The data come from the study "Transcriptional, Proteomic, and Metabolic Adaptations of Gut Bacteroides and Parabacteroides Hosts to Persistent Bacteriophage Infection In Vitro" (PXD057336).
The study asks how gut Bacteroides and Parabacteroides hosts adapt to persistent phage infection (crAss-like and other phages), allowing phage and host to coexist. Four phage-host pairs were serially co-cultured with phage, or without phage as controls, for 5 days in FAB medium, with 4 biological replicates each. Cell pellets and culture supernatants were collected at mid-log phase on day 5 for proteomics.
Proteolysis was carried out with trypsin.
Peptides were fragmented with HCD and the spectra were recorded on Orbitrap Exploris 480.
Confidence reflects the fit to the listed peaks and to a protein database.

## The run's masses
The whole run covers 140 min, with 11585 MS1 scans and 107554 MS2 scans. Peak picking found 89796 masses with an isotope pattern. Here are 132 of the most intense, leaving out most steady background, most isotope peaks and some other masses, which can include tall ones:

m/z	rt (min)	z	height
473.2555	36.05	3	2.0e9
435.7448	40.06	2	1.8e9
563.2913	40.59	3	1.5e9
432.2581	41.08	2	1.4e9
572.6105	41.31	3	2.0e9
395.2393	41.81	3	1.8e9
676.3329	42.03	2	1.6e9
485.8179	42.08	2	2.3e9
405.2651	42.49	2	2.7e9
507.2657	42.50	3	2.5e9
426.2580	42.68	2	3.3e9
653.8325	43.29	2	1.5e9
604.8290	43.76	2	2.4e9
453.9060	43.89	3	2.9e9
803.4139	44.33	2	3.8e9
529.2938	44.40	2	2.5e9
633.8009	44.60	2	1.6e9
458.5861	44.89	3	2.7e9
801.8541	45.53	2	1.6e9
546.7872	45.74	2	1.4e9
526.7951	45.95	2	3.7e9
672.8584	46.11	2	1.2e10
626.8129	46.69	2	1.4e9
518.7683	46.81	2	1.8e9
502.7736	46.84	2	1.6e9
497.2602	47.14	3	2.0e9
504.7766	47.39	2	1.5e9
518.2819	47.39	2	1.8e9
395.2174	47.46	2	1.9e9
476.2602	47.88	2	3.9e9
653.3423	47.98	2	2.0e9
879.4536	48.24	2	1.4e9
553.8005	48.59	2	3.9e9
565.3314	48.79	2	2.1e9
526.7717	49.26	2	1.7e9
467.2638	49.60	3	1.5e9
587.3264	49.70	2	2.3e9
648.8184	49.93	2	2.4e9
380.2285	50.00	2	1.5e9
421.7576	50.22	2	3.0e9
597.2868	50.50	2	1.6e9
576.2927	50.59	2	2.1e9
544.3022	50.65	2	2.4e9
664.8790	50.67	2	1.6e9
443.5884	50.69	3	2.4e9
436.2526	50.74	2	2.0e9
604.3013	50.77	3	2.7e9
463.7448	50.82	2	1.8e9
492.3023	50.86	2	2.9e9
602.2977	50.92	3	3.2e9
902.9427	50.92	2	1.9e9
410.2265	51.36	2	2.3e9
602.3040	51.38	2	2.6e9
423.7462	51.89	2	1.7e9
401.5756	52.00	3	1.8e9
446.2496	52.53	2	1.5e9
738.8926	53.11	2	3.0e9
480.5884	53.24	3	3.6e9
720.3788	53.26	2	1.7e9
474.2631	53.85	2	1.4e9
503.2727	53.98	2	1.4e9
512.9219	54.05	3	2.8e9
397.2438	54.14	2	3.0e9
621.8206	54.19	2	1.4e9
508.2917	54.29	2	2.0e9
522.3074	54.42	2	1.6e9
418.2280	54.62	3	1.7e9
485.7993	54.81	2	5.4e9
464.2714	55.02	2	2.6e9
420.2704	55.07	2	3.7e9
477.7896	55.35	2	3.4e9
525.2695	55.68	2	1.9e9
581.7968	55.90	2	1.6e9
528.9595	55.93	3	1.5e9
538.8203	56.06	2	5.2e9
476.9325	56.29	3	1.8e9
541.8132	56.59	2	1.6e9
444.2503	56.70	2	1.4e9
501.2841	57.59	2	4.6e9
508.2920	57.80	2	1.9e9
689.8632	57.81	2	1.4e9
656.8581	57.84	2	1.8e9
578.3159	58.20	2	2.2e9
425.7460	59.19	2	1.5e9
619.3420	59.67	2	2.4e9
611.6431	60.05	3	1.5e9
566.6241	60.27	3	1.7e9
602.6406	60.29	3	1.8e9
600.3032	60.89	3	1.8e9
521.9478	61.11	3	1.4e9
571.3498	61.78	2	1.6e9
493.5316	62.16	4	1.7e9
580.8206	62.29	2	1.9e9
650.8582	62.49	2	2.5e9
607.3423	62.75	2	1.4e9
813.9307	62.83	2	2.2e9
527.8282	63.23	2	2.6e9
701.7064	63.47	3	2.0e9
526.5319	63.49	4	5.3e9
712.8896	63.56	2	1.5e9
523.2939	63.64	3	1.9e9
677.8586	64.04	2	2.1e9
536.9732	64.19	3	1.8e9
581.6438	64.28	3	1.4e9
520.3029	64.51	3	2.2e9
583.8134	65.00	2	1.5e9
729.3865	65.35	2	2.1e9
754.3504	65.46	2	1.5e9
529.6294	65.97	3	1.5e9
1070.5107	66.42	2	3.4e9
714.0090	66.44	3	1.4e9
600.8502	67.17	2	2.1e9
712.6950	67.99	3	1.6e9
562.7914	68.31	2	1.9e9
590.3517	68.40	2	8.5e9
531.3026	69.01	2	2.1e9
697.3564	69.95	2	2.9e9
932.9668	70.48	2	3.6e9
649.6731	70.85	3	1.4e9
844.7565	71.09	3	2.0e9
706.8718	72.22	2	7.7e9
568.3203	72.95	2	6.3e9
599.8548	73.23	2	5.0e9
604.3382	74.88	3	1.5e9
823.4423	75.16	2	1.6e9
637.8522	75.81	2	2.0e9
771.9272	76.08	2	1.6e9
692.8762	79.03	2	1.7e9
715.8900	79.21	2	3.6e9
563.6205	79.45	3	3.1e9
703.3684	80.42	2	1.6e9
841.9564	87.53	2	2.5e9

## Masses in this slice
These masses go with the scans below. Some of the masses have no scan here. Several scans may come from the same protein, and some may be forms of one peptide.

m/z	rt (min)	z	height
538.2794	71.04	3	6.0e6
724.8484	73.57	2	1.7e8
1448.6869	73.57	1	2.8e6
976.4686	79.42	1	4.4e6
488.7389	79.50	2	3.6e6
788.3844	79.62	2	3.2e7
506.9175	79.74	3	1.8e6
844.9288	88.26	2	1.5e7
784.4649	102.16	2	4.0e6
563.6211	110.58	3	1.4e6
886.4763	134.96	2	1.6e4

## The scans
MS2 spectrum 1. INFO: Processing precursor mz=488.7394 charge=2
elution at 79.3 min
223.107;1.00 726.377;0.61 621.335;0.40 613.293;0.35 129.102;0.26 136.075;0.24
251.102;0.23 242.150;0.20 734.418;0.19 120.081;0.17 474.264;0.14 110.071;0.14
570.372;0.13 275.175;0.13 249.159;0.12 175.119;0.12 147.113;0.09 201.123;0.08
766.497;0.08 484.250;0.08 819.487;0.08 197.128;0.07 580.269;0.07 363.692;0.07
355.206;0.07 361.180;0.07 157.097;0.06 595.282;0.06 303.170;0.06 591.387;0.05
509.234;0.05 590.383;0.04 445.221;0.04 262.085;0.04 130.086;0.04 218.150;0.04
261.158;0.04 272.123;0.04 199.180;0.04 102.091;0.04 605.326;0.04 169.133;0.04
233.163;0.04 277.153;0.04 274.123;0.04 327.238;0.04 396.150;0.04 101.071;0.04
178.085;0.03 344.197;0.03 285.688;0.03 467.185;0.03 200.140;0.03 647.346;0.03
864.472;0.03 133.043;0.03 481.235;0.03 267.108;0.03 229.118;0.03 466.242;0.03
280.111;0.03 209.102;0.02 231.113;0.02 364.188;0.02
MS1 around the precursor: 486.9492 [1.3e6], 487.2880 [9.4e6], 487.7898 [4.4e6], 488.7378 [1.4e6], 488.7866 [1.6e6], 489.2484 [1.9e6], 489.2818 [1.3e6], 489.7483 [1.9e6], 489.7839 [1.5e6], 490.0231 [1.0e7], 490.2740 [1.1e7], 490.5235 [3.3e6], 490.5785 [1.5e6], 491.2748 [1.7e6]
Matched peaks:
147.113	y1+
218.150	y2+
355.206	y3+
484.250	y4+
613.293	y5+
726.377	y6+
363.692	y6++
445.221	y7++
251.102	b2+
364.188	b3+
129.102	y1-H2O+
130.086	y1-NH3+
200.140	y2-H2O+
201.123	y2-NH3+
466.242	y4-H2O+
595.282	y5-H2O+
223.107	a2+
209.102	internal HA
249.159	internal YI-CO
267.108	internal EH
277.153	internal YI
396.150	internal EEH
467.185	internal EEHA
509.234	internal IEEH
110.071	imm H
136.075	imm Y
Match: SYIEEHAK
Assignment confidence: 0.99
Close rivals: none in contention
Protein: Acyl carrier protein (acpP, Q8A2E6, Bacteroides thetaiotaomicron)

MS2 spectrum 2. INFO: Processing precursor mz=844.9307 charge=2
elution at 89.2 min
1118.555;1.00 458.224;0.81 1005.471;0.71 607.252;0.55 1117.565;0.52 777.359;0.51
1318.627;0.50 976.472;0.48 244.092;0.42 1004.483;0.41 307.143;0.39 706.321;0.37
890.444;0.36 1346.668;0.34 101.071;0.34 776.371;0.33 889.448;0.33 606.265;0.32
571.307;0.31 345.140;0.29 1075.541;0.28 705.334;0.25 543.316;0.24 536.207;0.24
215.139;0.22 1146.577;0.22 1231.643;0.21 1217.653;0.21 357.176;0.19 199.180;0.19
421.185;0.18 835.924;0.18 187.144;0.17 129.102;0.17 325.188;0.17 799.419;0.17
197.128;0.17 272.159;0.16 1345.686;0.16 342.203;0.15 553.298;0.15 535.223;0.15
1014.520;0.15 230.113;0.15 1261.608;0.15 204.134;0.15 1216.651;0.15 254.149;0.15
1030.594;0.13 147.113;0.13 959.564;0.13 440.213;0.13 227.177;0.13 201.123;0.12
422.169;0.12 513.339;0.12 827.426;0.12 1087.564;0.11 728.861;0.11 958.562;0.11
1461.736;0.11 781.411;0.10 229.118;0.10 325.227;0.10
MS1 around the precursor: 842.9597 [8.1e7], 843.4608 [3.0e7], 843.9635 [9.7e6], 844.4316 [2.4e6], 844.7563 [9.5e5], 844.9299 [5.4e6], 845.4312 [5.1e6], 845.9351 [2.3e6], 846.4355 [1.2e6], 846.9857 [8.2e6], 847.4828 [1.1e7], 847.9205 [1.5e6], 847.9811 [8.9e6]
Matched peaks:
147.113	y1+
889.448	y7+
976.472	y8+
1075.541	y9+
1146.577	y10+
1261.608	y11+
1318.627	y12+
272.159	b3+
129.102	y1-H2O+
201.123	y2-NH3+
254.149	b3-H2O+
835.924	precursor-H2O++
890.444	y7+ M+1
Match: IGTVGDAVSYIEEHAK
Assignment confidence: 0.98
Close rivals: none in contention
Protein: Acyl carrier protein (acpP, Q8A2E6, Bacteroides thetaiotaomicron)
Probable co-eluting peptide: LTQDILDLAVANNC[+57.0215]K, 2+, precursor 844.44. Ions: b2+ 215.139, y2+ 307.143, y3+ 421.185, b4+ 458.224, b5+ 571.307, y5+ 606.265, y6+ 705.334, y7+ 776.371, b7+ 799.419, y9+ 1004.483, y10+ 1117.565

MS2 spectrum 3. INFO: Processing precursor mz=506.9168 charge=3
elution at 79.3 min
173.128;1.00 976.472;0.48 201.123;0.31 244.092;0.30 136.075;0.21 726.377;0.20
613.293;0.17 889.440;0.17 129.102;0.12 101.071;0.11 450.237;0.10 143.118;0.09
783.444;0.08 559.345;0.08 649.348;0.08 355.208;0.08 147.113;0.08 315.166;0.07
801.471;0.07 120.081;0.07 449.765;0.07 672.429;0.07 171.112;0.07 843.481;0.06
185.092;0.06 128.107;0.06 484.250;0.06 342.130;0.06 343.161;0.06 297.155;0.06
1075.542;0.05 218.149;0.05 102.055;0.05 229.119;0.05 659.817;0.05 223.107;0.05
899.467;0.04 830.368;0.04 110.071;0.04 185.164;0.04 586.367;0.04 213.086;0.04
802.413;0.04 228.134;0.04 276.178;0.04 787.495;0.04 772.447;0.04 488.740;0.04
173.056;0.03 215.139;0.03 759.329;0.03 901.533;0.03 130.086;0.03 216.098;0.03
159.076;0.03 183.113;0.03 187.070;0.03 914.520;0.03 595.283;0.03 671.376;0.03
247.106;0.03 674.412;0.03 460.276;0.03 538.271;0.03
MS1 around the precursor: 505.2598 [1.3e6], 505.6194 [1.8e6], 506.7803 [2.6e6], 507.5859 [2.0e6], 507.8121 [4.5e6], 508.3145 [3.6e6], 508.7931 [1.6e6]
Against scan 2, this peptide measures about 170.12 Da lighter. The peaks in common include scan 2's y1+, y7+, y8+ and y9+.
Matched peaks:
147.113	y1+
218.149	y2+
355.208	y3+
484.250	y4+
613.293	y5+
726.377	y6+
889.440	y7+
976.472	y8+
488.740	y8++
1075.542	y9+
538.271	y9++
659.817	y12++
201.123	b2+
129.102	y1-H2O+
130.086	y1-NH3+
595.283	y5-H2O+
183.113	b2-H2O+
173.128	a2+
143.118	internal AV-CO
159.076	internal DA-CO
171.112	internal AV
173.056	internal GD
187.070	internal DA
244.092	internal GDA
343.161	internal VGDA
102.055	imm E
110.071	imm H
136.075	imm Y
Match: TVGDAVSYIEEHAK
Assignment confidence: 0.99
Close rivals: none in contention
Protein: Acyl carrier protein (acpP, Q8A2E6, Bacteroides thetaiotaomicron)

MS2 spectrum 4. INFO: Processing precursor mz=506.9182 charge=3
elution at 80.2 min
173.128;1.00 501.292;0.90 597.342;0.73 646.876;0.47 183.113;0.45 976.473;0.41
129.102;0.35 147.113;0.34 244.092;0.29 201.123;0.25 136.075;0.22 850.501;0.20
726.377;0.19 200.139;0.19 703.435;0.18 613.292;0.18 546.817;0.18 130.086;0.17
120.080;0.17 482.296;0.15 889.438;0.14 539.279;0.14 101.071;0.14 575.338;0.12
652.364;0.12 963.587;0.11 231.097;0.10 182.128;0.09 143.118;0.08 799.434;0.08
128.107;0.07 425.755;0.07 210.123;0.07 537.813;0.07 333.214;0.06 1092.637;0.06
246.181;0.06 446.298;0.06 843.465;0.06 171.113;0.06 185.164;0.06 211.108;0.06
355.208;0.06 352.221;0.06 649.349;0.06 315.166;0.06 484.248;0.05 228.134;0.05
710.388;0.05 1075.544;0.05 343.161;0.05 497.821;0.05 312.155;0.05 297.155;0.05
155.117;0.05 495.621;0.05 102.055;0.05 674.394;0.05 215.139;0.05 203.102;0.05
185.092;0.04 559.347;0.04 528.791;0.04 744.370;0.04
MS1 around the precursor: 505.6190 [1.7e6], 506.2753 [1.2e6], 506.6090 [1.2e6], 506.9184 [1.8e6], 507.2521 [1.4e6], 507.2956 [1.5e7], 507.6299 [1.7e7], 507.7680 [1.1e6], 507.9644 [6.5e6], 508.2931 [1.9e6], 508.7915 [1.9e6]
The same precursor as scan 3. Shared peaks include that scan's y1+, y3+, y4+, y5+, y6+, y7+, y8+ and y9+.
Matched peaks:
147.113	y1+
355.208	y3+
484.248	y4+
613.292	y5+
726.377	y6+
889.438	y7+
976.473	y8+
1075.544	y9+
201.123	b2+
129.102	y1-H2O+
130.086	y1-NH3+
200.139	y2-H2O+
183.113	b2-H2O+
173.128	a2+
244.092	internal GDA
343.161	internal VGDA
102.055	imm E
136.075	imm Y
Match: TVGDAVSYIEEHAK
Assignment confidence: 0.99
Close rivals: none in contention
Protein: Acyl carrier protein (acpP, Q8A2E6, Bacteroides thetaiotaomicron)

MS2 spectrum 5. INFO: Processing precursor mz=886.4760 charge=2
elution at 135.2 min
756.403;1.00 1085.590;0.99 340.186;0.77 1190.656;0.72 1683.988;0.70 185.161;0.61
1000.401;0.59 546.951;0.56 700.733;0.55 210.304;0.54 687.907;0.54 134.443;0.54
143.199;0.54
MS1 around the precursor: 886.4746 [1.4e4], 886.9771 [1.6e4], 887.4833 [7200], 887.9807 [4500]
Matched peaks: no ion series assigned
Match: unassigned

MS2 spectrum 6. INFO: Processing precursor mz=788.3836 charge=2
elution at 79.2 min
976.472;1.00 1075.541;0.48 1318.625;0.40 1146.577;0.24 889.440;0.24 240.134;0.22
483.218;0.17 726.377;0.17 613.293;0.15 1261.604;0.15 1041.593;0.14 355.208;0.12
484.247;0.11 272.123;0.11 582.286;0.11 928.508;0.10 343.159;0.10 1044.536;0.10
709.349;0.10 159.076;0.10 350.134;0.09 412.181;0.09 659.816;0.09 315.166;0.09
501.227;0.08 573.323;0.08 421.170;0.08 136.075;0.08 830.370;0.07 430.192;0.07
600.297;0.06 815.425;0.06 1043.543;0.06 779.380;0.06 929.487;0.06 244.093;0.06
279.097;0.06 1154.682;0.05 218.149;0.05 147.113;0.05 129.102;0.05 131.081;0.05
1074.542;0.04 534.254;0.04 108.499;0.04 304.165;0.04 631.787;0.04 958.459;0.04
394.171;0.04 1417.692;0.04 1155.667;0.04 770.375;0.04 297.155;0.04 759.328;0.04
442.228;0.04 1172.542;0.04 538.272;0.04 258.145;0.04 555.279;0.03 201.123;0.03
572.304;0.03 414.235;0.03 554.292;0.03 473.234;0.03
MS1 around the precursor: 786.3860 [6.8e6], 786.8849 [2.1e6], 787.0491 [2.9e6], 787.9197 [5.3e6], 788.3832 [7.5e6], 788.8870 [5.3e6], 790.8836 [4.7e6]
Compared with scan 4, the neutral mass is about 57.02 Da heavier. Shared peaks include that scan's y1+, y3+, y4+, y5+, y6+, y7+, y8+ and y9+. Shifted by that mass: scan 4's b2+ to 258.145 (b3+ here).
Matched peaks:
147.113	y1+
218.149	y2+
355.208	y3+
484.247	y4+
613.293	y5+
726.377	y6+
889.440	y7+
976.472	y8+
1075.541	y9+
538.272	y9++
1146.577	y10+
1261.604	y11+
1318.625	y12+
659.816	y12++
1417.692	y13+
709.349	y13++
159.076	b2+
258.145	b3+
315.166	b4+
430.192	b5+
501.227	b6+
600.297	b7+
129.102	y1-H2O+
201.123	y2-NH3+
958.459	y8-H2O+
240.134	b3-H2O+
297.155	b4-H2O+
412.181	b5-H2O+
483.218	b6-H2O+
582.286	b7-H2O+
131.081	a2+
473.234	a6+
572.304	a7+
779.380	precursor-H2O++
244.093	internal GDA
272.123	internal VGD
343.159	internal VGDA
136.075	imm Y
Match: GTVGDAVSYIEEHAK
Assignment confidence: 0.99
Close rivals: none in contention
Protein: Acyl carrier protein (acpP, Q8A2E6, Bacteroides thetaiotaomicron)

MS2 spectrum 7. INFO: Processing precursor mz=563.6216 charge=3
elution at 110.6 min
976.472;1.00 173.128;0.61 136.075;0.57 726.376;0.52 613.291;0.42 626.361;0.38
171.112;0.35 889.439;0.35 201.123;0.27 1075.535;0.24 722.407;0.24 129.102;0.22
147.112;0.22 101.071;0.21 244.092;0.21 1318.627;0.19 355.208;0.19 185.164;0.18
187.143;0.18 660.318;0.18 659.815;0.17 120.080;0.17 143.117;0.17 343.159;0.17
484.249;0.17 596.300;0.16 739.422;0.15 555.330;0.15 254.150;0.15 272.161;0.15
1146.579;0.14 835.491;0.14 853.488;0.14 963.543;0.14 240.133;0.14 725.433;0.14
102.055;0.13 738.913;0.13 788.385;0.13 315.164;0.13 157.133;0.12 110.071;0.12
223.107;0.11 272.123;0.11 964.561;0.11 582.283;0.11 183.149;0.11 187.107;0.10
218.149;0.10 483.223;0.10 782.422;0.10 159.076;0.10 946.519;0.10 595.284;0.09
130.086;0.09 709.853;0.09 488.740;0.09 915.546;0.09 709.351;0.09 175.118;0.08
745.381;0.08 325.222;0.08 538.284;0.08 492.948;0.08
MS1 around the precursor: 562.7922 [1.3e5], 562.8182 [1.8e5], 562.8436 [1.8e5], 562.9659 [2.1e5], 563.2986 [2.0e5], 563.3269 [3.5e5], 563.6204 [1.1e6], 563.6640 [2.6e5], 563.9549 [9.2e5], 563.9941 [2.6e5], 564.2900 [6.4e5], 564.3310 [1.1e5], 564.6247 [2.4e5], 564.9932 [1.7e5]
The same neutral mass as scan 2, in a different charge state, but 21 min later. The peaks in common include scan 2's b3+, y1+, y7+, y8+, y9+, y10+ and y12+.
Matched peaks:
147.112	y1+
218.149	y2+
355.208	y3+
484.249	y4+
613.291	y5+
726.376	y6+
889.439	y7+
976.472	y8+
488.740	y8++
1075.535	y9+
1146.579	y10+
1318.627	y12+
659.815	y12++
709.351	y13++
788.385	y15++
171.112	b2+
272.161	b3+
129.102	y1-H2O+
130.086	y1-NH3+
201.123	y2-NH3+
595.284	y5-H2O+
254.150	b3-H2O+
596.300	b7-H2O+
143.117	a2+
159.076	internal GT
187.107	internal VS
244.092	internal GDA
272.123	internal VGD
315.164	internal GTVG
343.159	internal VGDA
102.055	imm E
110.071	imm H
136.075	imm Y
660.318	y12++ M+1
709.853	y13++ M+1
Match: IGTVGDAVSYIEEHAK
Assignment confidence: 0.99
Close rivals: none in contention
Protein: Acyl carrier protein (acpP, Q8A2E6, Bacteroides thetaiotaomicron)
Probable co-eluting peptide: KGAALNAVQIAEYLVK, 3+, precursor 563.33. Ions: b7+ 626.361, y6+ 722.407, b8+ 725.433, y7+ 835.491, b9+ 853.488, y8+ 963.543

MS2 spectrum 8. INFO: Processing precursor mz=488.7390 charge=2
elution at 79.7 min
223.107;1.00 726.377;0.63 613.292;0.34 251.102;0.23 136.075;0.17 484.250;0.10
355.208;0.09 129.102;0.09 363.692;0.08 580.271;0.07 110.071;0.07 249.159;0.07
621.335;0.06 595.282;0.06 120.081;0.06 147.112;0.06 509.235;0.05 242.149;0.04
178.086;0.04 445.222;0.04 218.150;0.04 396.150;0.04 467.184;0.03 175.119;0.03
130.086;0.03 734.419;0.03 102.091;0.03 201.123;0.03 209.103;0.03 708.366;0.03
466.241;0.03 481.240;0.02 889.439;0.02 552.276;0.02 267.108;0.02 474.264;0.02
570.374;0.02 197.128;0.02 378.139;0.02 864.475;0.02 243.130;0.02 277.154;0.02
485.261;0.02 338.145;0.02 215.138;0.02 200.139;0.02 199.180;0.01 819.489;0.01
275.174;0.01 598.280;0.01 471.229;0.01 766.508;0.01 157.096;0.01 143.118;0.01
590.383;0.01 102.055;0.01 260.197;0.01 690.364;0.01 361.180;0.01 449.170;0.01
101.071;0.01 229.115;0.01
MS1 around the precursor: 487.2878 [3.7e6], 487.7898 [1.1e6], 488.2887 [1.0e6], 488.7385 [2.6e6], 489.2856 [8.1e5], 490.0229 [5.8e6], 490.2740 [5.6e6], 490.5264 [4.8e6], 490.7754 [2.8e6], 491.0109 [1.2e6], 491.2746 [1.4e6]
Same precursor as scan 1 and at about the same time. Shared peaks include scan 1's y1+, y2+, y3+, y4+, y5+, y6+, y6++ and y7++.
Matched peaks:
147.112	y1+
218.150	y2+
355.208	y3+
484.250	y4+
613.292	y5+
726.377	y6+
363.692	y6++
889.439	y7+
445.222	y7++
251.102	b2+
129.102	y1-H2O+
130.086	y1-NH3+
200.139	y2-H2O+
201.123	y2-NH3+
466.241	y4-H2O+
595.282	y5-H2O+
708.366	y6-H2O+
223.107	a2+
209.103	internal HA
249.159	internal YI-CO
267.108	internal EH
277.154	internal YI
338.145	internal EHA
378.139	internal EEH-H2O
396.150	internal EEH
467.184	internal EEHA
509.235	internal IEEH
102.055	imm E
110.071	imm H
136.075	imm Y
Match: SYIEEHAK
Assignment confidence: 0.99
Close rivals: none in contention
Protein: Acyl carrier protein (acpP, Q8A2E6, Bacteroides thetaiotaomicron)

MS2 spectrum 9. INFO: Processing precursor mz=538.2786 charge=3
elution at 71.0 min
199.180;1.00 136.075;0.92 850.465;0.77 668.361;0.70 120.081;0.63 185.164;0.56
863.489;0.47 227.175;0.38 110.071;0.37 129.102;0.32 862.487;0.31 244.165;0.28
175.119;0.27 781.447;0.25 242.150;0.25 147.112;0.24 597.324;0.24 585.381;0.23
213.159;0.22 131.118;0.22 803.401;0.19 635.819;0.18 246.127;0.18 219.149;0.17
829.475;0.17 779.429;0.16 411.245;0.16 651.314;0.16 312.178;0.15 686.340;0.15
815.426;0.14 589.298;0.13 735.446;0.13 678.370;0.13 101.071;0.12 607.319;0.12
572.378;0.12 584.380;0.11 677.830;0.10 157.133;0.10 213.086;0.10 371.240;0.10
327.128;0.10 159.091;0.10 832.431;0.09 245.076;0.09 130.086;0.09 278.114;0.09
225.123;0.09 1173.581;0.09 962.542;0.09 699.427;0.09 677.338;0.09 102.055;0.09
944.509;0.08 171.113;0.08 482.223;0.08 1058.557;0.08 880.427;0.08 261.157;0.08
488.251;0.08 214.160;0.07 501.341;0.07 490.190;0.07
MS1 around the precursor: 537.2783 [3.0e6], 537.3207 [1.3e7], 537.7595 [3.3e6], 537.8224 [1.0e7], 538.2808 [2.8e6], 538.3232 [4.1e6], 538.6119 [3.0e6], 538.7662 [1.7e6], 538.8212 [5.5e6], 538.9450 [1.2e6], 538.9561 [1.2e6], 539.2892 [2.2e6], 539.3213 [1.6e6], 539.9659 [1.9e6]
Matched peaks:
175.119	y1+
312.178	y2+
411.245	y3+
597.324	y4+
668.361	y5+
781.447	y6+
944.509	y7+
1058.557	y8+
1173.581	y9+
635.819	y10++
686.340	y11++
242.150	b2+
677.338	y11-H2O++
677.830	y11-NH3++
225.123	b2-NH3+
651.314	b6-H2O+
327.128	internal PDN
490.190	internal PDNY
101.071	imm Q
110.071	imm H
136.075	imm Y
159.091	imm W
Match: IQTPDNYIAWVHR
Assignment confidence: 0.99
Close rivals: none in contention
Protein: Gamma-D-glutamyl-L-lysine endopeptidase (ykfC, A0A6N2W4T9, Bacteroides intestinalis)
Probable co-eluting peptide: KMDLYTQYAIAVAK, 3+, precursor 538.96. Ions: y1+ 147.112, b4+ 488.251, y5+ 501.341, y6+ 572.378, b7+ 880.427

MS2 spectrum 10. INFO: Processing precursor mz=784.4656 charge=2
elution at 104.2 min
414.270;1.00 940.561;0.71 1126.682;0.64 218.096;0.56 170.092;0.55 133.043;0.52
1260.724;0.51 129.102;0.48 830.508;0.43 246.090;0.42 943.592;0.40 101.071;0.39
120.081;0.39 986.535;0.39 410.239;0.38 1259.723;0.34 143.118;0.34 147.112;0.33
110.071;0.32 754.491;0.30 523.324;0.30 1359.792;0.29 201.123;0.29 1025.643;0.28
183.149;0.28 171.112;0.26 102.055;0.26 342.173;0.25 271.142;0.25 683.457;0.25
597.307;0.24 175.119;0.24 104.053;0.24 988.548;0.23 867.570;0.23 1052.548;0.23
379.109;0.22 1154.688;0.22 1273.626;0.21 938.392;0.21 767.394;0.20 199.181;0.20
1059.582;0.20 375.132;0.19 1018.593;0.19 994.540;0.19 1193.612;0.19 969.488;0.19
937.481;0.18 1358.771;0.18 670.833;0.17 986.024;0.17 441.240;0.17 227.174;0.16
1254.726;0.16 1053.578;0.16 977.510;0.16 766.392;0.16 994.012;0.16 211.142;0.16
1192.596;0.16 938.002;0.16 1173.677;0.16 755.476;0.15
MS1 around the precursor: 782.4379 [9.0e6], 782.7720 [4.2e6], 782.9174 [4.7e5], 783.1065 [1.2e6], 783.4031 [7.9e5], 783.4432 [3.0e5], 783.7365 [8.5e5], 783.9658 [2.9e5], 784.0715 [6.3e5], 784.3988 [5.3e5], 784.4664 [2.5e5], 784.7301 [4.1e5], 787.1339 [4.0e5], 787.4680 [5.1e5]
Matched peaks: no ion series assigned
Match: no reliable match

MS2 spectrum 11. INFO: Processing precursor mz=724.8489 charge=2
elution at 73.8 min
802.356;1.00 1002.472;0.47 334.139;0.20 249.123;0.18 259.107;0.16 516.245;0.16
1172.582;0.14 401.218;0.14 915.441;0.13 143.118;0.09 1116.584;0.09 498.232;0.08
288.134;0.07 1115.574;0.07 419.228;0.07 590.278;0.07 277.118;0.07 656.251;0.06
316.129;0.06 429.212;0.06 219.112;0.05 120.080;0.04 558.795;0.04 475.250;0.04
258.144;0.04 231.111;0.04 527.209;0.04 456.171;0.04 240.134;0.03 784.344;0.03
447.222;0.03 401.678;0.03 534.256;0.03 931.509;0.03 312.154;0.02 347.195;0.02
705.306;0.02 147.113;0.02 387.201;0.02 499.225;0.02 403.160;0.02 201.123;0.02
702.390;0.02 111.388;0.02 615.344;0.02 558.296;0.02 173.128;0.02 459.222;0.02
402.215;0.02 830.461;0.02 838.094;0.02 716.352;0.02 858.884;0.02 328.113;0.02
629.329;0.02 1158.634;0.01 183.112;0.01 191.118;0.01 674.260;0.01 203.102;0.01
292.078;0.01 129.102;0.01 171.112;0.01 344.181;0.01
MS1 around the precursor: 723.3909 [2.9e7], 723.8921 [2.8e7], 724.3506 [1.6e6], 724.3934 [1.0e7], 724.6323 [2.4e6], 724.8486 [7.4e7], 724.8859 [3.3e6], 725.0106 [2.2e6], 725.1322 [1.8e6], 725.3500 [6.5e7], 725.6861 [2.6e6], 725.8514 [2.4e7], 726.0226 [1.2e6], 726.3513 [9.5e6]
Matched peaks:
147.113	y1+
347.195	y3+
475.250	y4+
590.278	y5+
705.306	y6+
802.356	y7+
401.678	y7++
915.441	y8+
1002.472	y9+
1172.582	y11+
277.118	b2+
334.139	b3+
447.222	b4+
534.256	b5+
129.102	y1-H2O+
258.144	y2-H2O+
784.344	y7-H2O+
259.107	b2-H2O+
316.129	b3-H2O+
429.212	b4-H2O+
516.245	b5-H2O+
629.329	b6-H2O+
249.123	a2+
419.228	a4+
143.118	internal GI-CO
171.112	internal GI
173.128	internal IS-CO
183.112	internal IS-H2O
201.123	internal IS
328.113	internal PDD
456.171	internal PDDQ
527.209	internal PDDQA
656.251	internal PDDQAE
120.080	imm F
Match: EFGISIPDDQAEK
Assignment confidence: 0.99
Close rivals: none in contention
Protein: Acyl carrier protein (acpP, Q8A2E6, Bacteroides thetaiotaomicron)

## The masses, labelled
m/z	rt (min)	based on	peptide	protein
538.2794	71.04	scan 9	IQTPDNYIAWVHR	ykfC
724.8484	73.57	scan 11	EFGISIPDDQAEK	acpP
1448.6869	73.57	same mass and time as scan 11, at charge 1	EFGISIPDDQAEK	acpP
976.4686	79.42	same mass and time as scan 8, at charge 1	SYIEEHAK	acpP
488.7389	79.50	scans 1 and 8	SYIEEHAK	acpP
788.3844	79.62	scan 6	GTVGDAVSYIEEHAK	acpP
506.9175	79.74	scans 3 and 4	TVGDAVSYIEEHAK	acpP
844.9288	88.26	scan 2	IGTVGDAVSYIEEHAK	acpP
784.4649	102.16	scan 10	unassigned	-
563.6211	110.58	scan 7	IGTVGDAVSYIEEHAK	acpP
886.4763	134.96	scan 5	unassigned	-

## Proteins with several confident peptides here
- Scans 1, 2, 3, 4, 6, 7, 8 and 11: 5 peptides of Acyl carrier protein (acpP, Q8A2E6, Bacteroides thetaiotaomicron). These scans cover residues 50-78 of its 78 residues.